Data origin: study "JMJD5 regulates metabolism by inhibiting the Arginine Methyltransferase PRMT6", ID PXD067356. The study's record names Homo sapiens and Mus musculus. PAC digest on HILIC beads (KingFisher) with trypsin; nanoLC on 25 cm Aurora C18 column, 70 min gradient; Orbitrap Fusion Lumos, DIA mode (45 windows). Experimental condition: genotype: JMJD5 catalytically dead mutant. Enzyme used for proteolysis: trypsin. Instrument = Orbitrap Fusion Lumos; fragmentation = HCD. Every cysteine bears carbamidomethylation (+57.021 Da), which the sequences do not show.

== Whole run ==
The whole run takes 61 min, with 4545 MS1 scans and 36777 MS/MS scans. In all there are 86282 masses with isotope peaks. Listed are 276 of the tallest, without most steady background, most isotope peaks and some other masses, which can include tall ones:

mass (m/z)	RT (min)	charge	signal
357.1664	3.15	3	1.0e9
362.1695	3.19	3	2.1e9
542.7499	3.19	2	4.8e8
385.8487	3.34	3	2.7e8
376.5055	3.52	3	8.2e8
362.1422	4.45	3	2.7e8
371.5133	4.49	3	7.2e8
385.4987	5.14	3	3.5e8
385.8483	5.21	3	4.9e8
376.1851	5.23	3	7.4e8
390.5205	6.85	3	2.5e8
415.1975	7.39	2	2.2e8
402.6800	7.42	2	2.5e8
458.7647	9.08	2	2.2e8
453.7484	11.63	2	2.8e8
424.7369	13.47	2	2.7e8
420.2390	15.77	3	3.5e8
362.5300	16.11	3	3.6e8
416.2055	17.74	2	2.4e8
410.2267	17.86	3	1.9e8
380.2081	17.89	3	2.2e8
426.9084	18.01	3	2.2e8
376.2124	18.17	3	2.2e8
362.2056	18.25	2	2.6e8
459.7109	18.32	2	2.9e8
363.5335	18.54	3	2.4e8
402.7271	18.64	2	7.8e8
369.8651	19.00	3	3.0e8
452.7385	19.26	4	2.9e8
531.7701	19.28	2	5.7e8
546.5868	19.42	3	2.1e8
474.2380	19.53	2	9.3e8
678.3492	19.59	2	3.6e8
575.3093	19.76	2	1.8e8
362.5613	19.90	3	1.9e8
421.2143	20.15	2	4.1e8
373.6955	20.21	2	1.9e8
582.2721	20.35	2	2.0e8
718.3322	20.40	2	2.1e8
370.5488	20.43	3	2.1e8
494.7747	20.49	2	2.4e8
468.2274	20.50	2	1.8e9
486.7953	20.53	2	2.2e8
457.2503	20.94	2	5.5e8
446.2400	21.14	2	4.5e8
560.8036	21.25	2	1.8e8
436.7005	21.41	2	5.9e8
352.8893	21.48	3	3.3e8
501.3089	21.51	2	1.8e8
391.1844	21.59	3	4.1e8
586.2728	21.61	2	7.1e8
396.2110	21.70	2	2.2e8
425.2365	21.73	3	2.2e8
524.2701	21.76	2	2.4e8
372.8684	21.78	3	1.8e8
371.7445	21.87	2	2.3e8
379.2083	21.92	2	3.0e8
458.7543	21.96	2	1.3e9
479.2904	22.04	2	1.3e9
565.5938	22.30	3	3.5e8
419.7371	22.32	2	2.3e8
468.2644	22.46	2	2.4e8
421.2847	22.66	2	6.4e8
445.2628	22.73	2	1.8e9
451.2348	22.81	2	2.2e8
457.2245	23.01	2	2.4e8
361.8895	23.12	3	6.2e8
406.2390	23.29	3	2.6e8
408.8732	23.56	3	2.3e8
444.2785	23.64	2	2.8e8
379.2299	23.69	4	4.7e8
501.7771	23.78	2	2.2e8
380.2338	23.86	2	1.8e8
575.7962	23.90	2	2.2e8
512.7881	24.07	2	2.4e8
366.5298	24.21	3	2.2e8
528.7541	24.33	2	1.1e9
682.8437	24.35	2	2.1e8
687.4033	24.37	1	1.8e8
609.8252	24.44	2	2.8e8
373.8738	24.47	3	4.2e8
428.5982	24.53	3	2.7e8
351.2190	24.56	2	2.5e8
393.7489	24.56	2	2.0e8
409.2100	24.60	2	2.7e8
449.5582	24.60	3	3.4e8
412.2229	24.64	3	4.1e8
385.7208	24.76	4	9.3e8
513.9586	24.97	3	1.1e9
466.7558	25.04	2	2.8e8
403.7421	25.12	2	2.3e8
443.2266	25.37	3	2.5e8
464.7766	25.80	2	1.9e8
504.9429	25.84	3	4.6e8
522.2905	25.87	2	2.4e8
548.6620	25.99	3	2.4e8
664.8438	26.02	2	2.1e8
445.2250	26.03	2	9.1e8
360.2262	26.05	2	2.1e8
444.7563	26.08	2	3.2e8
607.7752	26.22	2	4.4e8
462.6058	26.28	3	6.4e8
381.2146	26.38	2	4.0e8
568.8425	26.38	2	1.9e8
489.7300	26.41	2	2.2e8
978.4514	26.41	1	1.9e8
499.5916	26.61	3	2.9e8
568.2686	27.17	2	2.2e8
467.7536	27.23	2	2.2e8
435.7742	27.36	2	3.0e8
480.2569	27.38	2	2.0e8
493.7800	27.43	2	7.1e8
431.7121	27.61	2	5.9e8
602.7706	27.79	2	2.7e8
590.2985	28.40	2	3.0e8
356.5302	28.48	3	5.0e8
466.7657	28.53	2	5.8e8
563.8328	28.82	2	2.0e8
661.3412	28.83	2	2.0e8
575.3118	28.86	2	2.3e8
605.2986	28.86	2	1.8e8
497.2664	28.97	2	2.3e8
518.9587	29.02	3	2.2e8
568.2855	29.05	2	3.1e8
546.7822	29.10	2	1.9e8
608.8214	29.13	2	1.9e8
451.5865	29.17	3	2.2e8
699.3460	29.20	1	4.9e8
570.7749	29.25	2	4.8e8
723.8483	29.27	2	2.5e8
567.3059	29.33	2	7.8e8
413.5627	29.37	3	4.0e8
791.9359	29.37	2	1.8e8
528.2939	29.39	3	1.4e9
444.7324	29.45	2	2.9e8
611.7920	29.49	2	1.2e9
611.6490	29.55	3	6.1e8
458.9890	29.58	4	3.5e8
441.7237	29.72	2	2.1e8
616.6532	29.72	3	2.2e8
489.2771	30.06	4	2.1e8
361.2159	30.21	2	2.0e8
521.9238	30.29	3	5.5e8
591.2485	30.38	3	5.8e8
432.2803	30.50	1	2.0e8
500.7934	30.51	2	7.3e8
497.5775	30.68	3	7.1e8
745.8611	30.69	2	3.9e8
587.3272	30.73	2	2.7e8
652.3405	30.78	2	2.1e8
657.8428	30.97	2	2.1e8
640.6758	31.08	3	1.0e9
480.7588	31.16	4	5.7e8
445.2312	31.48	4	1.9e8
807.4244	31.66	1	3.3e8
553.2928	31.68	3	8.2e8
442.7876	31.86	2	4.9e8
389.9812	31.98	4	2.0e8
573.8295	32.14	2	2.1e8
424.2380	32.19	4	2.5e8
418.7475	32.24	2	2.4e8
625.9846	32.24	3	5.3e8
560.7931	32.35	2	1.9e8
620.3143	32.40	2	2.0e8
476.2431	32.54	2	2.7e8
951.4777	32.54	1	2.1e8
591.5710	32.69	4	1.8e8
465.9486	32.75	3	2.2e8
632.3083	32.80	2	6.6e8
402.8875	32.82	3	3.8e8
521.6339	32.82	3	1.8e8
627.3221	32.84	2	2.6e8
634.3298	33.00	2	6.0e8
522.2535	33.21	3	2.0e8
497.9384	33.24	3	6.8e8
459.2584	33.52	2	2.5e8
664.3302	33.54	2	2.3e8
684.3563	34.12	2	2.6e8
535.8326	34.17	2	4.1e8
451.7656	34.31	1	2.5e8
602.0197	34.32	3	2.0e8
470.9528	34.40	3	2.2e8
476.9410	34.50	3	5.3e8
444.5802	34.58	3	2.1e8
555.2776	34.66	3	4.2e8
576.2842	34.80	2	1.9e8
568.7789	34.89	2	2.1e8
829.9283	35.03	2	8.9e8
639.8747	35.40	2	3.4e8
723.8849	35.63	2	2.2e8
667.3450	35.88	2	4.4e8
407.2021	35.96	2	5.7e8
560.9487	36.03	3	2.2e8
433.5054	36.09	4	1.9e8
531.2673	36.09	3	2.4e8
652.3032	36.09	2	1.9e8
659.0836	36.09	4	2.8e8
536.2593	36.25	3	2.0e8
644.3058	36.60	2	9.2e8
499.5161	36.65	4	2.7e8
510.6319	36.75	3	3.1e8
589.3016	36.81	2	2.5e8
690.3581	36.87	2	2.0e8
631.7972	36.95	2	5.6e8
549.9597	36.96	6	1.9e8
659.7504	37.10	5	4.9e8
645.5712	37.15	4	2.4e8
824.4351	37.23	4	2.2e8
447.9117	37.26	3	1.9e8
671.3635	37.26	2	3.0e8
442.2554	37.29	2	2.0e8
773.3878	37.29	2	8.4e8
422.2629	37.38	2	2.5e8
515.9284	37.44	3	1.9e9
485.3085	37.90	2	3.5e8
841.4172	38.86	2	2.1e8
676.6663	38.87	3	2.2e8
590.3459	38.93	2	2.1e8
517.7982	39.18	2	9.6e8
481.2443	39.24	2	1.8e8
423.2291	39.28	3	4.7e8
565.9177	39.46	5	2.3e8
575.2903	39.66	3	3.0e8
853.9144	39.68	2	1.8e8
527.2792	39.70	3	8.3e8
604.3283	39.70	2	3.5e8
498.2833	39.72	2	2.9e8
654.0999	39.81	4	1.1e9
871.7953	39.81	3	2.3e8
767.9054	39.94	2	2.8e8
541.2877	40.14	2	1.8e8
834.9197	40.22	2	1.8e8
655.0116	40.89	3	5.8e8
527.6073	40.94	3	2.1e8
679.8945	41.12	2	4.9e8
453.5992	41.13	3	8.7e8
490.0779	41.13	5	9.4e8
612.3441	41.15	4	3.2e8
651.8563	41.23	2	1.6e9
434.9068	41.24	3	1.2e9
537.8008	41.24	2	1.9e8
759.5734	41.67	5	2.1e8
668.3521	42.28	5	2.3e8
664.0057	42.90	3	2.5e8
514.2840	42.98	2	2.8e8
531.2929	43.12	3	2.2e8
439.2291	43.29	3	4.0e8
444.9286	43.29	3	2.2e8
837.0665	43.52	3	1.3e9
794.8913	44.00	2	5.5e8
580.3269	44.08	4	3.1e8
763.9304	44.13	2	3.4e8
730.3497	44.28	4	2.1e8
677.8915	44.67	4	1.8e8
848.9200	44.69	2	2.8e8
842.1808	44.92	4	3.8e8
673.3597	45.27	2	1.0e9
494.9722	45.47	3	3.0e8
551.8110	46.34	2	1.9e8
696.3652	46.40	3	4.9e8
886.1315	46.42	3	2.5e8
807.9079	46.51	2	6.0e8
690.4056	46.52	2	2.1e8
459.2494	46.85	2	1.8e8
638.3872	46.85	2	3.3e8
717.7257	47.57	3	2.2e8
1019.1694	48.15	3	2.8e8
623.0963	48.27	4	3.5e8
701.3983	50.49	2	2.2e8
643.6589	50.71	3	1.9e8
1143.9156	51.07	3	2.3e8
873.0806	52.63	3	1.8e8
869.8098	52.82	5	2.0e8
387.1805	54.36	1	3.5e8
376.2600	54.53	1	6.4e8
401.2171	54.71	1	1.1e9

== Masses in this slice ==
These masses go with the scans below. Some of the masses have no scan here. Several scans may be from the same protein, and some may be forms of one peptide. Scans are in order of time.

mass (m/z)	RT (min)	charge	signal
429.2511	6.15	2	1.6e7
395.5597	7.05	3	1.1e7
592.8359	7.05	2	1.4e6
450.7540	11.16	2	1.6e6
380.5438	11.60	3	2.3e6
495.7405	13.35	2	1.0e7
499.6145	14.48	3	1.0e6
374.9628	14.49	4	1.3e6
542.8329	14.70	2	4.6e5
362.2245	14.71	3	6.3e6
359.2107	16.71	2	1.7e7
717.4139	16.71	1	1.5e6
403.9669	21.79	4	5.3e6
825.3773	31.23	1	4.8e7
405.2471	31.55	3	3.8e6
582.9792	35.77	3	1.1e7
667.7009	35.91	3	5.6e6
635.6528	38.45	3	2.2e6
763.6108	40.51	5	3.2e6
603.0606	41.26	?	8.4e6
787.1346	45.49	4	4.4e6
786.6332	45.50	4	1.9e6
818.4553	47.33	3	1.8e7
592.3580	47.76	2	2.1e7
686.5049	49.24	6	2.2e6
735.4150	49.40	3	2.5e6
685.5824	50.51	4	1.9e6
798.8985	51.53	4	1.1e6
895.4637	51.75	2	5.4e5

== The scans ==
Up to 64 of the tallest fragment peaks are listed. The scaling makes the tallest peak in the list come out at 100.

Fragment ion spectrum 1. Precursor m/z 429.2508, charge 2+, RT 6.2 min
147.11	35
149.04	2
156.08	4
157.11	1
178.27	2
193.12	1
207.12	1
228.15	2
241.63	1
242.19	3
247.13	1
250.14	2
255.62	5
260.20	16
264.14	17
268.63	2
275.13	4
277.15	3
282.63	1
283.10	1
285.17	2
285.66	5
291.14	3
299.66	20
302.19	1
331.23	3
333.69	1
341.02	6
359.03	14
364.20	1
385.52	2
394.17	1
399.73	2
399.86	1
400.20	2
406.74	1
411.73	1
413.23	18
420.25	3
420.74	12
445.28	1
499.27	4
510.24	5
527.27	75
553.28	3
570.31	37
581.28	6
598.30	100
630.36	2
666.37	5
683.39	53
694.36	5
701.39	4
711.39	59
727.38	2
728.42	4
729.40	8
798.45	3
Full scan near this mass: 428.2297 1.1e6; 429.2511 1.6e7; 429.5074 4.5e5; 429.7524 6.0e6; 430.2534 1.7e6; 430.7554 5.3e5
Fragment matches:
* 147.11 = y1
* 207.12 = b4^2+
* 228.15 = b2
* 242.19 = y2-H2O
* 255.62 = b5-NH3^2+
* 260.20 = y2
* 264.14 = b5^2+
* 285.17 = b3
* 291.14 = b6-NH3^2+
* 299.66 = b6^2+
* 331.23 = y3
* 413.23 = b4
* 420.25 = parent-H2O^2+
* 420.74 = parent-NH3^2+
* 445.28 = y4
* 499.27 = a5
* 510.24 = b5-NH3
* 527.27 = b5
* 570.31 = a6
* 581.28 = b6-NH3
* 598.30 = b6
* 630.36 = y6
* 683.39 = a7
* 694.36 = b7-NH3
* 701.39 = y7
* 711.39 = b7
Best match: RAGQNALK
Conf.: near certain

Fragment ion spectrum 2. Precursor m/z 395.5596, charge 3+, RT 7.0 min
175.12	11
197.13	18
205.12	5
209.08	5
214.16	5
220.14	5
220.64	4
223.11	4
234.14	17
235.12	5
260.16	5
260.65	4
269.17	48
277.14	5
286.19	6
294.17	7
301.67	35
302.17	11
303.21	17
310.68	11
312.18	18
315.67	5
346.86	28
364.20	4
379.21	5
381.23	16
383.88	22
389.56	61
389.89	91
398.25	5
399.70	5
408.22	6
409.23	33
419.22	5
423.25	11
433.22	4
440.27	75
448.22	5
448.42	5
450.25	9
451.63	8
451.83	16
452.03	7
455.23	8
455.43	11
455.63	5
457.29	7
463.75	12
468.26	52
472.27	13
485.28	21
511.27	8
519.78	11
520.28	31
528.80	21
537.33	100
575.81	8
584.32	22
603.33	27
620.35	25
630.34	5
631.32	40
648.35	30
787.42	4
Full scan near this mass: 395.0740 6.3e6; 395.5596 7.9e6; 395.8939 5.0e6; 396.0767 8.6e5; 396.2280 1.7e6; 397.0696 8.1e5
Fragment matches:
* 214.16 = a2
* 220.64 = y3^2+
* 234.14 = b4-H2O^2+
* 235.12 = int. PH
* 260.65 = y4-NH3^2+
* 269.17 = y4^2+
* 286.19 = y2-NH3
* 294.17 = int. HR
* 303.21 = y2
* 315.67 = b5-H2O^2+
* 364.20 = b6-H2O^2+
* 381.23 = b3-NH3
* 389.56 = parent-H2O^3+
* 389.89 = parent-NH3^3+
* 398.25 = b3
* 423.25 = y3-NH3
* 433.22 = b7-NH3^2+
* 440.27 = y3
* 457.29 = a4
* 463.75 = y7-NH3^2+
* 468.26 = b4-NH3
* 472.27 = y7^2+
* 485.28 = b4
* 511.27 = b8-NH3^2+
* 519.78 = b8^2+
* 528.80 = y8^2+
* 537.33 = y4
* 620.35 = a5
* 630.34 = b5-H2O
* 631.32 = b5-NH3
* 648.35 = b5
* 787.42 = y6
Best match: QIRSYPHRK
Conf.: near certain

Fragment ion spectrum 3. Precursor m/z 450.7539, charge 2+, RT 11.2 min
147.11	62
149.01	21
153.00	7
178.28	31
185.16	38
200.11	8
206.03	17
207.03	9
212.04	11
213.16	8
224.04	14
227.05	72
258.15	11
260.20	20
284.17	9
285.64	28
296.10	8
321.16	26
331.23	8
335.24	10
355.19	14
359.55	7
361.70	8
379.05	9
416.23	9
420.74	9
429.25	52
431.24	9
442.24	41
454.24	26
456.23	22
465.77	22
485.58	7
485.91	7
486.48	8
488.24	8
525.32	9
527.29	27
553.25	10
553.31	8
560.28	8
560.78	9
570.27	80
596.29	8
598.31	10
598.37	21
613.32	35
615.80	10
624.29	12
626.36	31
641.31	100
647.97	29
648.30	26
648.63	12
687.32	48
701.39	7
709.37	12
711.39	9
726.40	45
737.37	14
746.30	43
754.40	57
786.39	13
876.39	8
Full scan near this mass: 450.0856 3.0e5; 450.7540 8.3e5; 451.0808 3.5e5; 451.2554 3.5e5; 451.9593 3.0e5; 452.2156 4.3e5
Against scan 1, the neutral mass is about 43.01 Da heavier. Recurring here: scan 1's y1, y2, y3 and y7. Moved by the same mass, divided by the ion's charge: that scan's b4 to 456.23, b5 to 570.27, b5^2+ to 285.64, b6 to 641.31, b6^2+ to 321.16.
Fragment matches:
* 147.11 = y1
* 200.11 = b1
* 260.20 = y2
* 285.64 = b5^2+
* 321.16 = b6^2+
* 331.23 = y3
* 442.24 = parent-NH3^2+
* 456.23 = b4
* 553.25 = b5-NH3
* 570.27 = b5
* 613.32 = a6
* 624.29 = b6-NH3
* 641.31 = b6
* 701.39 = y7
* 726.40 = a7
* 737.37 = b7-NH3
* 754.40 = b7
Best match: [+43.0058]-RAGQNALK
Conf.: very likely

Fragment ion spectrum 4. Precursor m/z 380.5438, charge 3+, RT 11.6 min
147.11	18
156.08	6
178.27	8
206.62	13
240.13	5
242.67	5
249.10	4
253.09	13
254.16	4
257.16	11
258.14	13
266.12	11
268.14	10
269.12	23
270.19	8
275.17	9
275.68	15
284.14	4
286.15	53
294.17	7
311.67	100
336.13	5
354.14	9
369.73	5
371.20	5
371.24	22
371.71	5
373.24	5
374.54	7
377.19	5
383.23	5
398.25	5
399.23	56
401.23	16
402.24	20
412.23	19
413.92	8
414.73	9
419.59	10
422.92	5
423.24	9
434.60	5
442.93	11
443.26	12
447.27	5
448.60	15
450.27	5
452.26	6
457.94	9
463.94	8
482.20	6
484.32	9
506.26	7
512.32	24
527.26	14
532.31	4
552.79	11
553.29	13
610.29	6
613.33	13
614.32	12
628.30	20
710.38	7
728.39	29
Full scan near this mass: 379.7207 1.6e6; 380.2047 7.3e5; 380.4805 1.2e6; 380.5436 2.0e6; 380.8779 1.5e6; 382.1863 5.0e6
Fragment matches:
* 147.11 = y1
* 206.62 = y3^2+
* 253.09 = int. DH
* 257.16 = y2-H2O
* 258.14 = y2-NH3
* 266.12 = int. HQ
* 268.14 = b2-H2O
* 269.12 = b2-NH3
* 270.19 = int. RI
* 275.17 = y2
* 286.15 = b2
* 336.13 = int. TDH-H2O
* 354.14 = int. TDH
* 371.20 = y6^2+
* 371.24 = a3
* 374.54 = parent-H2O^3+
* 399.23 = b3
* 412.23 = y3
* 482.20 = int. TDHQ
* 484.32 = a4
* 512.32 = b4
* 527.26 = y4
* 610.29 = y5-H2O
* 628.30 = y5
* 710.38 = b6-H2O
* 728.39 = b6
Best match: ERILTDHQK
Conf.: near certain

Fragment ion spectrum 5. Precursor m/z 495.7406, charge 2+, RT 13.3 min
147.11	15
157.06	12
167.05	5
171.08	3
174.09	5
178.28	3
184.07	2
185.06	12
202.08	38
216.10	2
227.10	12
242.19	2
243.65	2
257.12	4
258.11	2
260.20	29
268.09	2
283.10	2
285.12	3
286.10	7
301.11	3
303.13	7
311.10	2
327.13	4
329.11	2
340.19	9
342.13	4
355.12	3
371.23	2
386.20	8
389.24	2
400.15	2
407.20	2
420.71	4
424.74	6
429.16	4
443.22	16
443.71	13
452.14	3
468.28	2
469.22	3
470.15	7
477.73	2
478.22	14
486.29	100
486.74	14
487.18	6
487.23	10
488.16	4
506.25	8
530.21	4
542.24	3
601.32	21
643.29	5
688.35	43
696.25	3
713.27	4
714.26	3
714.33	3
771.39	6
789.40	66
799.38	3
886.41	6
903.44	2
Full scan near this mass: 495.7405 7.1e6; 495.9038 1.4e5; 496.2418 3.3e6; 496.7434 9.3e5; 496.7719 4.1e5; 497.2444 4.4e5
Fragment matches:
* 147.11 = y1
* 174.09 = a2
* 184.07 = b2-H2O
* 185.06 = b2-NH3
* 202.08 = b2
* 216.10 = int. NT
* 227.10 = int. PE
* 242.19 = y2-H2O
* 243.65 = y4^2+
* 260.20 = y2
* 285.12 = b3-H2O
* 286.10 = b3-NH3
* 303.13 = b3
* 340.19 = int. PEI
* 342.13 = int. DPE
* 371.23 = y3-H2O
* 386.20 = y7-H2O^2+
* 389.24 = y3
* 429.16 = int. SDPE
* 443.22 = y8-H2O^2+
* 443.71 = y8-NH3^2+
* 468.28 = y4-H2O
* 486.29 = y4
* 486.74 = parent-H2O^2+
* 487.18 = b5-H2O
* 487.23 = parent-NH3^2+
* 488.16 = b5-NH3
* 601.32 = y5
* 688.35 = y6
* 713.27 = b7-H2O
* 714.26 = b7-NH3
* 771.39 = y7-H2O
* 789.40 = y7
* 886.41 = y8-NH3
* 903.44 = y8
Best match: SNTSDPEIK
Conf.: near certain

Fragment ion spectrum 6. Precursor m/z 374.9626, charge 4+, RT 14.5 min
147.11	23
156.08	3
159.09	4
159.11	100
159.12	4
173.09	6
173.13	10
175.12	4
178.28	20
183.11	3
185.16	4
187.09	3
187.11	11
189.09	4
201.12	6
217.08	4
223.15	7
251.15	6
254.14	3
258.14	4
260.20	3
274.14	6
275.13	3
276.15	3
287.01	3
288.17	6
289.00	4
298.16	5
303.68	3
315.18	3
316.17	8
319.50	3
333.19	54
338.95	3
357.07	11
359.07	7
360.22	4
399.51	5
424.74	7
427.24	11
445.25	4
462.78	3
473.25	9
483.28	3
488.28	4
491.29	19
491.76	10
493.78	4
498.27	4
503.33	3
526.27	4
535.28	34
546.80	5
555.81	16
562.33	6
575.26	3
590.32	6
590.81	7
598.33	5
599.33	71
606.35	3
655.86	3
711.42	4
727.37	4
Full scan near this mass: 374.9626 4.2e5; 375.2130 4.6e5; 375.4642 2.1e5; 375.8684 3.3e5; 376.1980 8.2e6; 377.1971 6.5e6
Fragment matches:
* 147.11 = y1
* 159.11 = a2
* 173.13 = int. LS-CO
* 183.11 = int. LS-H2O
* 187.11 = b2
* 189.09 = int. SE-CO
* 201.12 = int. LS
* 217.08 = int. SE
* 462.78 = y7^2+
* 491.29 = y8^2+
* 503.33 = y4
* 546.80 = y9-H2O^2+
* 555.81 = y9^2+
* 590.32 = y10-H2O^2+
* 590.81 = y10-NH3^2+
* 599.33 = y10^2+
* 655.86 = y11^2+
Best match: SVLSEGHQRTVRK
Conf.: near certain

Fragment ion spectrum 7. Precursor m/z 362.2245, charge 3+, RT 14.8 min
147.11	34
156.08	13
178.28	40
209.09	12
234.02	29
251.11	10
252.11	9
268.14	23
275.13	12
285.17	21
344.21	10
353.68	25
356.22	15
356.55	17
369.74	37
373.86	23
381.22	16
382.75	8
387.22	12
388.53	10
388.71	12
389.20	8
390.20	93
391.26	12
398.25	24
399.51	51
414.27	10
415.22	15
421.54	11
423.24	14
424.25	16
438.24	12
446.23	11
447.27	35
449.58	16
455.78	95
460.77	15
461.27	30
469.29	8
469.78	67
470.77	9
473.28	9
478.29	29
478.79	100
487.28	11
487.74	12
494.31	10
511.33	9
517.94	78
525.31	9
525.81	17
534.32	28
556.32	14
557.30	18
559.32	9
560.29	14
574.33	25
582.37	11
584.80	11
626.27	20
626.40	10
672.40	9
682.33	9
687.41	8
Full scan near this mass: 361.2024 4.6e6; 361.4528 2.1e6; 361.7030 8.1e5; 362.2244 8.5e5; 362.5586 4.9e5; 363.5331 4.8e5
Fragment matches:
* 147.11 = y1
* 268.14 = b2-NH3
* 285.17 = b2
* 344.21 = y6^2+
* 356.22 = parent-H2O^3+
* 356.55 = parent-NH3^3+
* 369.74 = b6^2+
* 381.22 = b3-NH3
* 398.25 = b3
* 460.77 = b8-H2O^2+
* 461.27 = b8-NH3^2+
* 469.78 = b8^2+
* 494.31 = b4-NH3
* 511.33 = b4
* 556.32 = y5-H2O
* 557.30 = y5-NH3
* 574.33 = y5
* 582.37 = b5
* 687.41 = y6
Best match: QRLLARAEK
Conf.: near certain

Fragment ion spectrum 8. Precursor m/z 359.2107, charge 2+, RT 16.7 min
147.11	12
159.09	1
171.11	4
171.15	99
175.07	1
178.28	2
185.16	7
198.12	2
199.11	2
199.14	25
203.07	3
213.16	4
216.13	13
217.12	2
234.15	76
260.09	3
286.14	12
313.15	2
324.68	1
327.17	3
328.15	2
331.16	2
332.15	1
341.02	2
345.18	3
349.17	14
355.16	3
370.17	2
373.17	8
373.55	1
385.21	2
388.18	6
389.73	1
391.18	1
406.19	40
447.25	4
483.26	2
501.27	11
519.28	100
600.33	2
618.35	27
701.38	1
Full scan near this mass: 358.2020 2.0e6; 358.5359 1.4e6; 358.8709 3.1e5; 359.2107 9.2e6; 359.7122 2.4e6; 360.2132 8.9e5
Fragment matches:
* 147.11 = y1
* 171.11 = int. LG
* 171.15 = a2
* 175.07 = int. DS-CO
* 185.16 = int. VL-CO
* 199.14 = b2
* 203.07 = int. DS
* 213.16 = int. VL
* 216.13 = y2-H2O
* 217.12 = y2-NH3
* 234.15 = y2
* 260.09 = int. GDS
* 286.14 = int. LGD
* 331.16 = y3-H2O
* 332.15 = y3-NH3
* 349.17 = y3
* 373.17 = int. LGDS
* 385.21 = int. VLGD
* 388.18 = y4-H2O
* 406.19 = y4
* 501.27 = y5-H2O
* 519.28 = y5
* 600.33 = y6-H2O
* 618.35 = y6
Best match: VVLGDSK
Conf.: near certain

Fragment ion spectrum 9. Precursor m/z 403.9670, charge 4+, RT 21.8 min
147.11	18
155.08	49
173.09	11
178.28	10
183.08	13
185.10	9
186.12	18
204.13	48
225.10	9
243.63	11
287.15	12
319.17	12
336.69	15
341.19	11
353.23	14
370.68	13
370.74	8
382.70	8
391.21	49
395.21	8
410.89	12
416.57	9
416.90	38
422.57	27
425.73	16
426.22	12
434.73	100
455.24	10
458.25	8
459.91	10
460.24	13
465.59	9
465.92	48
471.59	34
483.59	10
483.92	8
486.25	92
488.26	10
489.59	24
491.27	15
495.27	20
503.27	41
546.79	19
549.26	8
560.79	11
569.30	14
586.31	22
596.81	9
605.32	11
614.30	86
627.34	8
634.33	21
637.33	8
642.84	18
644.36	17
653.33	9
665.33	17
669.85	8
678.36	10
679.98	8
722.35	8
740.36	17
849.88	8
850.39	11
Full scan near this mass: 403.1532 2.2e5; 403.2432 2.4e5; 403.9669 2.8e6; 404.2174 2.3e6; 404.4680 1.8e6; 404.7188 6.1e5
Fragment matches:
* 147.11 = y1
* 173.09 = a2
* 183.08 = b2-H2O
* 186.12 = y2-H2O
* 204.13 = y2
* 225.10 = int. SH
* 243.63 = b4-H2O^2+
* 341.19 = y3
* 382.70 = y6-NH3^2+
* 391.21 = y6^2+
* 422.57 = y10^3+
* 425.73 = y7-H2O^2+
* 426.22 = y7-NH3^2+
* 434.73 = y7^2+
* 471.59 = y11^3+
* 486.25 = b4-H2O
* 488.26 = y4
* 491.27 = y8^2+
* 495.27 = y12^3+
* 503.27 = int. AFRQ
* 546.79 = y9-NH3^2+
* 614.30 = b5-H2O
* 627.34 = y5-NH3
* 644.36 = y5
Best match: EAFRQLSHRFHGK
Conf.: near certain

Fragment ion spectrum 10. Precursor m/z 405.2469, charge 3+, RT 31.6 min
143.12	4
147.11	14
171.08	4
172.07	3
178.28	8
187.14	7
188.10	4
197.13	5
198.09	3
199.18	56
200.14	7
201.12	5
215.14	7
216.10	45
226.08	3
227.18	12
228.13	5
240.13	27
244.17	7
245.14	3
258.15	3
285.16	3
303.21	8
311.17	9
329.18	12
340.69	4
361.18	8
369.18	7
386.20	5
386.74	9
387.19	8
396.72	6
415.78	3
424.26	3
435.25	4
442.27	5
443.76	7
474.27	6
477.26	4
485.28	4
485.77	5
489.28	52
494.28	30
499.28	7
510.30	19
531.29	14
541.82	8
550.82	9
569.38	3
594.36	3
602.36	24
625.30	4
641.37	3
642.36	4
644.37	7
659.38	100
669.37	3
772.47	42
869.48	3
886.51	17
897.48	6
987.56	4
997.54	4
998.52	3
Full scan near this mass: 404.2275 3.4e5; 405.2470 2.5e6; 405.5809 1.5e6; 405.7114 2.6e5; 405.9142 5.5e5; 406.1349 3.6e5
Fragment matches:
* 147.11 = y1
* 187.14 = int. LT-CO
* 188.10 = int. TN-CO
* 197.13 = int. LT-H2O
* 198.09 = int. TN-H2O
* 199.18 = a2
* 200.14 = int. NL-CO
* 215.14 = int. LT
* 216.10 = int. TN
* 227.18 = b2
* 228.13 = int. NL
* 245.14 = y4^2+
* 285.16 = int. NLG
* 303.21 = y2
* 311.17 = int. LTN-H2O
* 329.18 = int. LTN
* 386.20 = int. TNLG
* 386.74 = y7^2+
* 424.26 = b4-H2O
* 435.25 = y8-NH3^2+
* 442.27 = b4
* 443.76 = y8^2+
* 485.28 = y9-H2O^2+
* 485.77 = y9-NH3^2+
* 489.28 = y4
* 494.28 = y9^2+
* 541.82 = y10-H2O^2+
* 550.82 = y10^2+
* 594.36 = b6-H2O
* 602.36 = y5
* 641.37 = y6-H2O
* 642.36 = y6-NH3
* 659.38 = y6
* 772.47 = y7
* 869.48 = y8-NH3
* 886.51 = y8
* 987.56 = y9
Best match: LLTNLGLGERK
Conf.: near certain

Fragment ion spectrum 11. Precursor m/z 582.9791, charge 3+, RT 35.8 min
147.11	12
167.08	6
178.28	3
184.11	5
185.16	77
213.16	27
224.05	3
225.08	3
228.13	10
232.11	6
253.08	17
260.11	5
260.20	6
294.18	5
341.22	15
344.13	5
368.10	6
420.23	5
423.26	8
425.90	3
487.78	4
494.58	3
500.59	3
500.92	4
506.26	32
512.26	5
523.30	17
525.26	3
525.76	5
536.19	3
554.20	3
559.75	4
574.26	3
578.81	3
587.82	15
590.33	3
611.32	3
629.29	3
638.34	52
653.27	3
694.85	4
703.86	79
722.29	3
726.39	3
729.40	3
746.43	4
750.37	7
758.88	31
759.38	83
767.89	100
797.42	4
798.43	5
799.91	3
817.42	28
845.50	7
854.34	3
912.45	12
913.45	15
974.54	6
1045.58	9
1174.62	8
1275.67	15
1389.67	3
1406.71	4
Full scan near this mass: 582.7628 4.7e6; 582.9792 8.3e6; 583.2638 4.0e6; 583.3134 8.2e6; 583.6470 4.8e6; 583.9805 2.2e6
Fragment matches:
* 147.11 = y1
* 185.16 = a2
* 213.16 = b2
* 228.13 = int. VQ
* 232.11 = int. QM-CO
* 260.11 = int. QM
* 260.20 = y2
* 341.22 = b3
* 420.23 = y3
* 423.26 = y7^2+
* 487.78 = y8^2+
* 523.30 = y9^2+
* 578.81 = y10-H2O^2+
* 587.82 = y10^2+
* 590.33 = y5
* 638.34 = y11^2+
* 694.85 = y12-H2O^2+
* 703.86 = y12^2+
* 729.40 = y6-NH3
* 746.43 = y6
* 758.88 = y13-H2O^2+
* 759.38 = y13-NH3^2+
* 767.89 = y13^2+
* 817.42 = y14^2+
* 845.50 = y7
* 974.54 = y8
* 1045.58 = y9
* 1174.62 = y10
* 1275.67 = y11
* 1406.71 = y12
Best match: IVQMTEAEVRGLCIK
Conf.: near certain

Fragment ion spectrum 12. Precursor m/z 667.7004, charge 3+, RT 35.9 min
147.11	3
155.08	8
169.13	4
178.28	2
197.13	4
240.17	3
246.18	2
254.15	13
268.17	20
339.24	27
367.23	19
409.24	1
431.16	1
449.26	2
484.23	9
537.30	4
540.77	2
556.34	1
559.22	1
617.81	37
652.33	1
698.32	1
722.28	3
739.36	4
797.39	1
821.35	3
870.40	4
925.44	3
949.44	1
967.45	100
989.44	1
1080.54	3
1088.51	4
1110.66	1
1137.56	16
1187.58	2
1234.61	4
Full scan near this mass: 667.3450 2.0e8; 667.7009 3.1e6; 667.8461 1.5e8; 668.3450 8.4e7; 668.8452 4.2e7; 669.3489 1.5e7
Fragment matches:
* 147.11 = y1
* 1110.66 = y10
Best match: SDSQASLTVPLSPQVVRSK selected as M+2
Conf.: toss-up

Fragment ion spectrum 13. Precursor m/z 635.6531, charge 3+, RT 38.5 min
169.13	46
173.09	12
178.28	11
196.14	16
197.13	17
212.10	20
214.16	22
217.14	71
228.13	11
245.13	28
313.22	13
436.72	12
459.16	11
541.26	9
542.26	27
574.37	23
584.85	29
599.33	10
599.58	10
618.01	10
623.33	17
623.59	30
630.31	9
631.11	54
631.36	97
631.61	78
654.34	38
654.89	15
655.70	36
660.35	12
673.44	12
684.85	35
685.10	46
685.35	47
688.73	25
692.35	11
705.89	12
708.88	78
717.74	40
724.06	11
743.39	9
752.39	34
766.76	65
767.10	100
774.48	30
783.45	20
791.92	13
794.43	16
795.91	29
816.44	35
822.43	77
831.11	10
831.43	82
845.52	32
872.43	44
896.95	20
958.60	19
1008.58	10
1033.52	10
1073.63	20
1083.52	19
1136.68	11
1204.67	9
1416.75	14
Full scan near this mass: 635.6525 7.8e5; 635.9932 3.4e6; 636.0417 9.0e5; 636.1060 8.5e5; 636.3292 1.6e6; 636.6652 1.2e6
Fragment matches: no assignments
Best match: unknown

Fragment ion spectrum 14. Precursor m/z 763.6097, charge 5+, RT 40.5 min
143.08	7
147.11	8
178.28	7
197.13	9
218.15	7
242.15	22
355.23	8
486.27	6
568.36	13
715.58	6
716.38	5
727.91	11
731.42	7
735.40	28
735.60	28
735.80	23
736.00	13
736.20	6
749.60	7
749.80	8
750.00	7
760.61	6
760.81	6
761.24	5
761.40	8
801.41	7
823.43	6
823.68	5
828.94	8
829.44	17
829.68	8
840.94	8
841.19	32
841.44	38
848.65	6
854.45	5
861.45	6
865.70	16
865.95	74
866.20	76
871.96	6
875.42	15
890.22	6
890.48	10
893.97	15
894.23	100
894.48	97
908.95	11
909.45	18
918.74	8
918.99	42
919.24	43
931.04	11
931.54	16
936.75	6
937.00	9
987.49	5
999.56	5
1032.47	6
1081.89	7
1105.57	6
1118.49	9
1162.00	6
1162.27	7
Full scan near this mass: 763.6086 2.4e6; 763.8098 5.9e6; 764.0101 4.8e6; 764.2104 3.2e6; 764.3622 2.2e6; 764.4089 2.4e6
Fragment matches:
* 143.08 = b2
* 147.11 = y1
* 218.15 = y2
* 242.15 = b3
* 355.23 = b4
* 727.91 = y13^2+
* 828.94 = y15^2+
* 908.95 = y16^2+
* 909.45 = y16^2+ isotope
* 931.04 = b18^2+
* 931.54 = b18^2+ isotope
* 999.56 = b19^2+
Best match: AAVLVANTVDREGRPVLVHCSDGWDRTPQIVALAK
Conf.: very likely

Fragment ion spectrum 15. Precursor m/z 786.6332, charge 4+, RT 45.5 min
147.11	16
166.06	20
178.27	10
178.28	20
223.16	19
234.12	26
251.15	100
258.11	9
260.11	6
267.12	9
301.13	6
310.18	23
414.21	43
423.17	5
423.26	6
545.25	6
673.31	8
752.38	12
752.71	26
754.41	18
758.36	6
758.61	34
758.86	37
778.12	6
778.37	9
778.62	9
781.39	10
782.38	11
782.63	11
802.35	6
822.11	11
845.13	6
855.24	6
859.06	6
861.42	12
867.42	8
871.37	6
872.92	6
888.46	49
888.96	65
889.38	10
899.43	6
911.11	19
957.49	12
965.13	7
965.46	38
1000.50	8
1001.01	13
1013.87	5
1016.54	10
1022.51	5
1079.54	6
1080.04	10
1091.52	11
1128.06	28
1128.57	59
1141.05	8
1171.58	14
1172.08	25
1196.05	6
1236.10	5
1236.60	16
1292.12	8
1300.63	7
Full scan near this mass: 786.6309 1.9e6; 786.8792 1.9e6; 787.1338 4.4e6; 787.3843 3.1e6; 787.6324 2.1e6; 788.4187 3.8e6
Fragment matches:
* 147.11 = y1
* 223.16 = a2
* 251.15 = b2
* 258.11 = int. QE
* 260.11 = int. MQ
* 301.13 = int. HY
* 310.18 = y2
* 414.21 = b3
* 423.17 = int. YMQ
* 423.26 = y3
* 545.25 = b4
* 673.31 = b5
* 752.38 = y19^3+
* 752.71 = y19^3+ isotope
* 754.41 = y6
* 758.36 = y25^4+
* 781.39 = y20^3+
* 782.38 = parent-NH3^4+
* 782.63 = parent-NH3^4+ isotope
* 802.35 = b6
* 871.37 = b7-H2O
* 888.46 = y14^2+
* 888.96 = y14^2+ isotope
* 889.38 = b7
* 965.13 = y24^3+
* 1000.50 = y16^2+
* 1001.01 = y16^2+ isotope
* 1016.54 = y8
* 1079.54 = y18^2+
* 1080.04 = y18^2+ isotope
* 1128.06 = y19^2+
* 1128.57 = y19^2+ isotope
* 1171.58 = y20^2+
* 1172.08 = y20^2+ isotope
* 1236.10 = y21^2+
Best match: LHYMQESPGTSHPMLRFDYVPSFLYK
Conf.: near certain

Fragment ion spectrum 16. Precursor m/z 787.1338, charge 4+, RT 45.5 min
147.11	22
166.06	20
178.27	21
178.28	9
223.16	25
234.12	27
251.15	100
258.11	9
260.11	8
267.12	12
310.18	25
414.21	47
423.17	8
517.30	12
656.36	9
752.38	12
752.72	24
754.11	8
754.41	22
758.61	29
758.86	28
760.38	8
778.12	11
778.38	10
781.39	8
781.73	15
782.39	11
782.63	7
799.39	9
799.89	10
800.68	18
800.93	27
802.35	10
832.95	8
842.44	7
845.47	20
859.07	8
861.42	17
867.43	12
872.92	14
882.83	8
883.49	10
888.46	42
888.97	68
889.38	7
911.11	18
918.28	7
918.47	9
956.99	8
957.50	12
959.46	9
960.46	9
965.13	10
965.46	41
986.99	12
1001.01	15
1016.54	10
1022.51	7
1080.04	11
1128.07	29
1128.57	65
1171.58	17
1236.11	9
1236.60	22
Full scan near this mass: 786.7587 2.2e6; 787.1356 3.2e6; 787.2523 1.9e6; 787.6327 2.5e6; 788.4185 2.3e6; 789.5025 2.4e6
Fragment matches:
* 147.11 = y1
* 223.16 = a2
* 251.15 = b2
* 310.18 = y2
* 414.21 = b3
* 423.17 = int. YMQ
* 752.38 = y19^3+
* 752.72 = y19^3+ isotope
* 754.41 = y6
* 760.38 = int. PMLRFD
* 781.39 = y20^3+
* 781.73 = y20^3+ isotope
* 802.35 = b6
* 888.46 = y14^2+
* 888.97 = y14^2+ isotope
* 889.38 = b7
* 956.99 = y15^2+
* 957.50 = y15^2+ isotope
* 965.13 = y24^3+
* 965.46 = y24^3+ isotope
* 1016.54 = y8
* 1128.07 = y19^2+
* 1128.57 = y19^2+ isotope
* 1171.58 = y20^2+
* 1236.11 = y21^2+
* 1236.60 = y21^2+ isotope
Best match: LHYMQESPGTSHPMLRFDYVPSFLYK selected as M+2
Conf.: very likely

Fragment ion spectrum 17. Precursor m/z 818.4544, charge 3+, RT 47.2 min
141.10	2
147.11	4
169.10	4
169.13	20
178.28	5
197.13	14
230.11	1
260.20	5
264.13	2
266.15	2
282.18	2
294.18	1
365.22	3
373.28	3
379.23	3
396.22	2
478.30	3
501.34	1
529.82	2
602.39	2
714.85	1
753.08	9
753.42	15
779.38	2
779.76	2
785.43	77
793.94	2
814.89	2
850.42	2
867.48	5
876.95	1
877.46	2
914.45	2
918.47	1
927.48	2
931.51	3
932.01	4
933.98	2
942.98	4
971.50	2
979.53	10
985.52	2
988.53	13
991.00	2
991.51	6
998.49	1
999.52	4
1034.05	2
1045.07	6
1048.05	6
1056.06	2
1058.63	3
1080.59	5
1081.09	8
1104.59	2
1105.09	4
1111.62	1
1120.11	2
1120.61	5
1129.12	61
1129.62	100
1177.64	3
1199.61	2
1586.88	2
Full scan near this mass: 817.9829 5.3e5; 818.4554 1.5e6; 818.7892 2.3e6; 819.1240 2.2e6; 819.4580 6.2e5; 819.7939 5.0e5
Fragment matches:
* 141.10 = int. PA-CO
* 147.11 = y1
* 169.10 = int. PA
* 169.13 = a2
* 197.13 = b2
* 230.11 = int. TQ
* 260.20 = y2
* 266.15 = int. PPA
* 282.18 = int. PAI
* 294.18 = b3
* 365.22 = b4
* 373.28 = y3
* 379.23 = int. PPAI
* 396.22 = int. PAIN
* 478.30 = b5
* 501.34 = y4
* 529.82 = y9^2+
* 602.39 = y5
* 753.08 = y20^3+
* 753.42 = y20^3+ isotope
* 785.43 = y14-NH3^2+
* 793.94 = y14^2+
* 867.48 = b8
* 931.51 = y16^2+
* 932.01 = y16^2+ isotope
* 979.53 = y17-H2O^2+
* 988.53 = y17^2+
* 1045.07 = y18^2+
* 1058.63 = y9
* 1080.59 = y19^2+
* 1081.09 = y19^2+ isotope
* 1120.11 = y20-H2O^2+
* 1120.61 = y20-NH3^2+
* 1129.12 = y20^2+
* 1129.62 = y20^2+ isotope
* 1177.64 = y21^2+
* 1586.88 = y14
Best match: VPPAINQFTQALDRQTATQLLK
Conf.: near certain

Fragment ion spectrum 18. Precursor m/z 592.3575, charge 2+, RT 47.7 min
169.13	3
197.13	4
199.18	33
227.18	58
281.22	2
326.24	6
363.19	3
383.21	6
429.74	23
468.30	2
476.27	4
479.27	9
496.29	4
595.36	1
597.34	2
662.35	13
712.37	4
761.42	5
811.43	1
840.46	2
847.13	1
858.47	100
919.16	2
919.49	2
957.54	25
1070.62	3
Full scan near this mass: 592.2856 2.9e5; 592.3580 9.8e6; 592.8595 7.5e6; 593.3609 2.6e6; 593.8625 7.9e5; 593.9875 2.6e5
Fragment matches:
* 169.13 = int. VP-CO
* 197.13 = int. VP
* 199.18 = a2
* 227.18 = b2
* 326.24 = b3
* 363.19 = y3
* 383.21 = int. PVW
* 429.74 = y7^2+
* 476.27 = y4
* 479.27 = y8^2+
* 496.29 = int. PVWI
* 597.34 = int. PVWIT
* 662.35 = y5
* 712.37 = int. PVWITD
* 761.42 = y6
* 840.46 = y7-H2O
* 858.47 = y7
* 957.54 = y8
* 1070.62 = y9
Best match: LLVPVWITDK
Conf.: near certain

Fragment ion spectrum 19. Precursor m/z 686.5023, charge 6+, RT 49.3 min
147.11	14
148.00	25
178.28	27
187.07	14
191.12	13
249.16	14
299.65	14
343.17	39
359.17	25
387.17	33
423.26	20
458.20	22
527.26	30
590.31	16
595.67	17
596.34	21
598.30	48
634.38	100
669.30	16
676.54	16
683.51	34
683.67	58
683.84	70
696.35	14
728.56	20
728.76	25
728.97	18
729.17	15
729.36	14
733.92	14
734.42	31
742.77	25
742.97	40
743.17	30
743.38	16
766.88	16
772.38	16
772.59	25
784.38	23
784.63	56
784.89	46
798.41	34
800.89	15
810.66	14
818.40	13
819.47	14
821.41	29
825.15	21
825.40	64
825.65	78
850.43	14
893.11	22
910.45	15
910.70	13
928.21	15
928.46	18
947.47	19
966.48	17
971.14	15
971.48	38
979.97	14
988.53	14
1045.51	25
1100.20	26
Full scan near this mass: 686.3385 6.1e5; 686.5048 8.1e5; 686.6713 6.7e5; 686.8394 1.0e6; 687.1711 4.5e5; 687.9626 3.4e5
Fragment matches: no assignments
Best match: no reliable match

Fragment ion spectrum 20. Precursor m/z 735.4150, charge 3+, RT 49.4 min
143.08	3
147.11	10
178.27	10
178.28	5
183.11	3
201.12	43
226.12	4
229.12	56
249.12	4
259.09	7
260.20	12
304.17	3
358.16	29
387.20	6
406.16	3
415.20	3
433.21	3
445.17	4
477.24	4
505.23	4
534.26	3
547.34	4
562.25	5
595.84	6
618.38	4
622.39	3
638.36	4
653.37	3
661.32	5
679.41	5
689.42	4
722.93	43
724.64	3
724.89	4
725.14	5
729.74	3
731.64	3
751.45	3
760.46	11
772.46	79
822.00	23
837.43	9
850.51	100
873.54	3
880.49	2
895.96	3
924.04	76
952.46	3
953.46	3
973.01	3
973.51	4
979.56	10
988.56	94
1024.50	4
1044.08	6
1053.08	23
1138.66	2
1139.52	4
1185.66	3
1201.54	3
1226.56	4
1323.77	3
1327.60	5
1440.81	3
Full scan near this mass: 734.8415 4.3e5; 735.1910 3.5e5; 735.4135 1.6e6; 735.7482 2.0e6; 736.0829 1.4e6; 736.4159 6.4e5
Fragment matches:
* 143.08 = int. AA
* 147.11 = y1
* 201.12 = a2
* 229.12 = b2
* 259.09 = int. EE
* 260.20 = y2
* 304.17 = int. FGV
* 358.16 = b3
* 406.16 = int. EEF
* 433.21 = int. EFGV
* 477.24 = a4
* 505.23 = b4
* 534.26 = a5
* 547.34 = y5
* 562.25 = b5
* 618.38 = y6
* 622.39 = y12^2+
* 661.32 = b6
* 679.41 = y13^2+
* 689.42 = y7
* 722.93 = y14^2+
* 729.74 = parent-NH3^3+
* 760.46 = y8
* 772.46 = y15^2+
* 822.00 = y16^2+
* 850.51 = y17^2+
* 873.54 = y9
* 924.04 = y18^2+
* 973.01 = b19^2+
* 973.51 = b19^2+ isotope
* 979.56 = y19-H2O^2+
* 988.56 = y19^2+
* 1044.08 = y20-H2O^2+
* 1053.08 = y20^2+
Best match: VEEFGVVSNTRLIAAATSVLK
Conf.: near certain

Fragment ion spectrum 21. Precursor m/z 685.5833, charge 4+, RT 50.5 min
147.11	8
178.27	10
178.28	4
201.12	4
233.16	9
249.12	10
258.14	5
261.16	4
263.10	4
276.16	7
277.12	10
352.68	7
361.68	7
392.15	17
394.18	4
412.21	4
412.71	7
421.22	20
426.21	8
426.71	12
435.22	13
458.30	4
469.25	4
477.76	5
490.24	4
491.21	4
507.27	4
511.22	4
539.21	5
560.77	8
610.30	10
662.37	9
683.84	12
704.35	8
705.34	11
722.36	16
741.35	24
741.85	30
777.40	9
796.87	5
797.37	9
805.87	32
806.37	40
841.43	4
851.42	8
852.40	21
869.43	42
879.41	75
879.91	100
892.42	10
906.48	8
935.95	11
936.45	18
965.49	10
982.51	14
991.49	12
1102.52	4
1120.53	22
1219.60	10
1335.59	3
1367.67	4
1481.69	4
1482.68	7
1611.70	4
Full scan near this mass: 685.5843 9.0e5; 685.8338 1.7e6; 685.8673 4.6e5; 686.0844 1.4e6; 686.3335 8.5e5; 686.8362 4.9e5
Fragment matches:
* 147.11 = y1
* 233.16 = int. FL-CO
* 249.12 = int. FE-CO
* 258.14 = y2-H2O
* 261.16 = int. FL
* 263.10 = int. DF
* 276.16 = y2
* 277.12 = int. FE
* 352.68 = b6-H2O^2+
* 361.68 = b6^2+
* 392.15 = int. FED
* 394.18 = b3
* 426.21 = b7-H2O^2+
* 426.71 = b7-NH3^2+
* 435.22 = b7^2+
* 490.24 = b4-NH3
* 491.21 = int. EDFV
* 507.27 = b4
* 539.21 = int. FEDF
* 560.77 = y9^2+
* 610.30 = y10^2+
* 662.37 = y5
* 683.84 = y11^2+
* 704.35 = b6-H2O
* 705.34 = b6-NH3
* 722.36 = b6
* 741.35 = y12^2+
* 741.85 = y12^2+ isotope
* 777.40 = y6
* 796.87 = y13-H2O^2+
* 797.37 = y13-H2O^2+ isotope
* 805.87 = y13^2+
* 806.37 = y13^2+ isotope
* 841.43 = a7
* 851.42 = b7-H2O
* 852.40 = b7-NH3
* 869.43 = b7
* 879.41 = y14^2+
* 879.91 = y14^2+ isotope
* 892.42 = y7
* 935.95 = y15^2+
* 936.45 = y15^2+ isotope
* 965.49 = b8-NH3
* 982.51 = b8
* 991.49 = y8
* 1102.52 = y9-H2O
* 1120.53 = y9
* 1219.60 = y10
* 1481.69 = y12
Best match: QQHITNFLFEDFVEVDDRMVEK
Conf.: near certain

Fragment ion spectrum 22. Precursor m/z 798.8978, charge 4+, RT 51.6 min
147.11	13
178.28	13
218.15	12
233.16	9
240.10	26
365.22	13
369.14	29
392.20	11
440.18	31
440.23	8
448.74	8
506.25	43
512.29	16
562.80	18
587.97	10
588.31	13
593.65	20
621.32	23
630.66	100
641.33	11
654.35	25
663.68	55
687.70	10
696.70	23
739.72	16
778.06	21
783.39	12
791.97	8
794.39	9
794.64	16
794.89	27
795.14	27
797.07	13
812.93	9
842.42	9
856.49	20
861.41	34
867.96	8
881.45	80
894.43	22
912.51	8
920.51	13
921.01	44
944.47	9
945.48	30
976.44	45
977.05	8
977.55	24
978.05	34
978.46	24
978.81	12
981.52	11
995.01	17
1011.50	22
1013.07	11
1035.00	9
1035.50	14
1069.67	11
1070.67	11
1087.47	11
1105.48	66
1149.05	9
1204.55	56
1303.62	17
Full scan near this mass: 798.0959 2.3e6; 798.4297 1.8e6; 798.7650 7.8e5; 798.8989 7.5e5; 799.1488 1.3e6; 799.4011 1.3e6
Fragment matches:
* 147.11 = y1
* 218.15 = y2
* 233.16 = a2
* 365.22 = y3
* 392.20 = b6^2+
* 448.74 = b7^2+
* 506.25 = b8^2+
* 512.29 = y4
* 562.80 = b9^2+
* 587.97 = b14^3+
* 588.31 = b14^3+ isotope
* 630.66 = b15^3+
* 641.33 = y5
* 663.68 = b16^3+
* 696.70 = b17^3+
* 739.72 = b18^3+
* 778.06 = b19^3+
* 783.39 = b6
* 794.39 = parent-H2O^4+
* 794.64 = parent-NH3^4+
* 794.89 = parent-NH3^4+ isotope
* 795.14 = parent-NH3^4+ 2nd isotope
* 797.07 = b20^3+
* 812.93 = b13^2+
* 861.41 = y7
* 881.45 = b14^2+
* 894.43 = b22^3+
* 945.48 = b15^2+
* 976.44 = y8
* 978.46 = y16^2+
* 995.01 = b16^2+
* 1011.50 = b8
* 1035.00 = y17^2+
* 1035.50 = y17^2+ isotope
* 1087.47 = y9-H2O
* 1105.48 = y9
* 1149.05 = y19^2+
* 1204.55 = y10
* 1303.62 = y11
Best match: FLNRHDLDLICRAHQVVEDGYEFFAK
Conf.: near certain

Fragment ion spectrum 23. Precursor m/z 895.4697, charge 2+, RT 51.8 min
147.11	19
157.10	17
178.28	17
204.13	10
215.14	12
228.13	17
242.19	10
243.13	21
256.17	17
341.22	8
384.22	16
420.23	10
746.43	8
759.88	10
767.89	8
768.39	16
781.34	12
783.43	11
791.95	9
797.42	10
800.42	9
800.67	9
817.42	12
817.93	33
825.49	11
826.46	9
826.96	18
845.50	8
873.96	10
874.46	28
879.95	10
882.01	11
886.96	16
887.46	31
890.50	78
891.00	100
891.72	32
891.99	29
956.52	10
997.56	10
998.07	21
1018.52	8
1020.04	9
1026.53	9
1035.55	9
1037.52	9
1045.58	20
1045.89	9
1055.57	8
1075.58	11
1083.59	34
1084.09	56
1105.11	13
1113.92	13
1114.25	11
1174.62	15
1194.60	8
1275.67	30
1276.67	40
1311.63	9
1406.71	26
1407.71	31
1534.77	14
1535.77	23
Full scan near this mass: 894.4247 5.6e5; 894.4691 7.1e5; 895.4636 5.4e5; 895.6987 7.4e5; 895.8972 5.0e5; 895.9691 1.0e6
Compared with scan 11, the neutral mass is about 43.01 Da heavier. Recurring here: scan 11's y6, y7, y9, y10, y11, y12, y13^2+ and y14^2+. Moved by the same mass: that scan's b2 to 256.17, b3 to 384.22.
Fragment matches:
* 147.11 = y1
* 157.10 = b1
* 242.19 = y2-H2O
* 256.17 = b2
* 384.22 = b3
* 420.23 = y3
* 746.43 = y6
* 767.89 = y13^2+
* 817.42 = y14^2+
* 845.50 = y7
* 886.96 = parent-NH3^2+
* 887.46 = parent-NH3^2+ isotope
* 1045.58 = y9
* 1174.62 = y10
* 1275.67 = y11
* 1276.67 = y11 isotope
* 1406.71 = y12
* 1407.71 = y12 isotope
* 1534.77 = y13
* 1535.77 = y13 isotope
Best match: [+43.0058]-IVQMTEAEVRGLCIK
Conf.: very likely

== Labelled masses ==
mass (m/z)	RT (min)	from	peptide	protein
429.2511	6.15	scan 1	RAGQNALK	SMCR8
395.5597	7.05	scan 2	QIRSYPHRK	SMCR8
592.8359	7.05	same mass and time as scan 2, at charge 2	QIRSYPHRK	SMCR8
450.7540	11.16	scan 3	[+43.0058]-RAGQNALK	SMCR8
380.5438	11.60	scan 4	ERILTDHQK	RIF1
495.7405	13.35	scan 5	SNTSDPEIK	MTMR4
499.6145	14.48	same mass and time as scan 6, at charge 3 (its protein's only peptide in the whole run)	SVLSEGHQRTVRK	CIAO1 (rests on one peptide)
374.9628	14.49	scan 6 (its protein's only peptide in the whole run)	SVLSEGHQRTVRK	CIAO1 (rests on one peptide)
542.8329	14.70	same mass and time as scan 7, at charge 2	QRLLARAEK	RPL7A
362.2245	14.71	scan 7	QRLLARAEK	RPL7A
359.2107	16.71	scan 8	VVLGDSK	SMCR8
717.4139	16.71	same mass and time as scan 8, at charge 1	VVLGDSK	SMCR8
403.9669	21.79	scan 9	EAFRQLSHRFHGK	SART1
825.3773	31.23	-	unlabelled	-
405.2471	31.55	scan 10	LLTNLGLGERK	SLC39A10
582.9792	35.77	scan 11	IVQMTEAEVRGLCIK	PPP1CB
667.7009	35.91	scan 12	SDSQASLTVPLSPQVVRSK selected as M+2 (only a guess)	SMCR8, if the peptide is right
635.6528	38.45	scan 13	unlabelled	-
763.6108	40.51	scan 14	AAVLVANTVDREGRPVLVHCSDGWDRTPQIVALAK	MTMR4
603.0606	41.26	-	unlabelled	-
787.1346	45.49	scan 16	LHYMQESPGTSHPMLRFDYVPSFLYK selected as M+2	SMCR8
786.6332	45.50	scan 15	LHYMQESPGTSHPMLRFDYVPSFLYK	SMCR8
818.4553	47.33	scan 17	VPPAINQFTQALDRQTATQLLK	RPL7A
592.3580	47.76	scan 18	LLVPVWITDK	MTMR4
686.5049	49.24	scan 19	unlabelled	-
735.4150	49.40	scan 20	VEEFGVVSNTRLIAAATSVLK	CCNC
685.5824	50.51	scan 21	QQHITNFLFEDFVEVDDRMVEK	SMCR8
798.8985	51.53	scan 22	FLNRHDLDLICRAHQVVEDGYEFFAK	PPP1CB
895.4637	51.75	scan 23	[+43.0058]-IVQMTEAEVRGLCIK	PPP1CB

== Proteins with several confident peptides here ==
- Scans 1, 2, 3, 8, 15, 16 and 21: 5 peptides of Guanine nucleotide exchange protein SMCR8 (SMCR8, Q8TEV9). These scans cover residues 123-129, 252-260, 364-385, 705-712 and 911-936 of its 937 residues. Scan 12 may belong here too.
- Scans 5, 14 and 18: 3 peptides of Phosphatidylinositol-3,5-bisphosphate 3-phosphatase MTMR4 (MTMR4, Q9NYA4). These scans cover residues 193-202, 388-422 and 715-723 of its 1195 residues.
- Scans 7 and 17: 2 peptides of Large ribosomal subunit protein eL8 (RPL7A, P62424). These scans cover residues 76-97 and 112-120 of its 266 residues.
- Scans 11, 22 and 23: 2 peptides of Serine/threonine-protein phosphatase PP1-beta catalytic subunit (PPP1CB, P62140). These scans cover residues 26-40 and 234-259 of its 327 residues.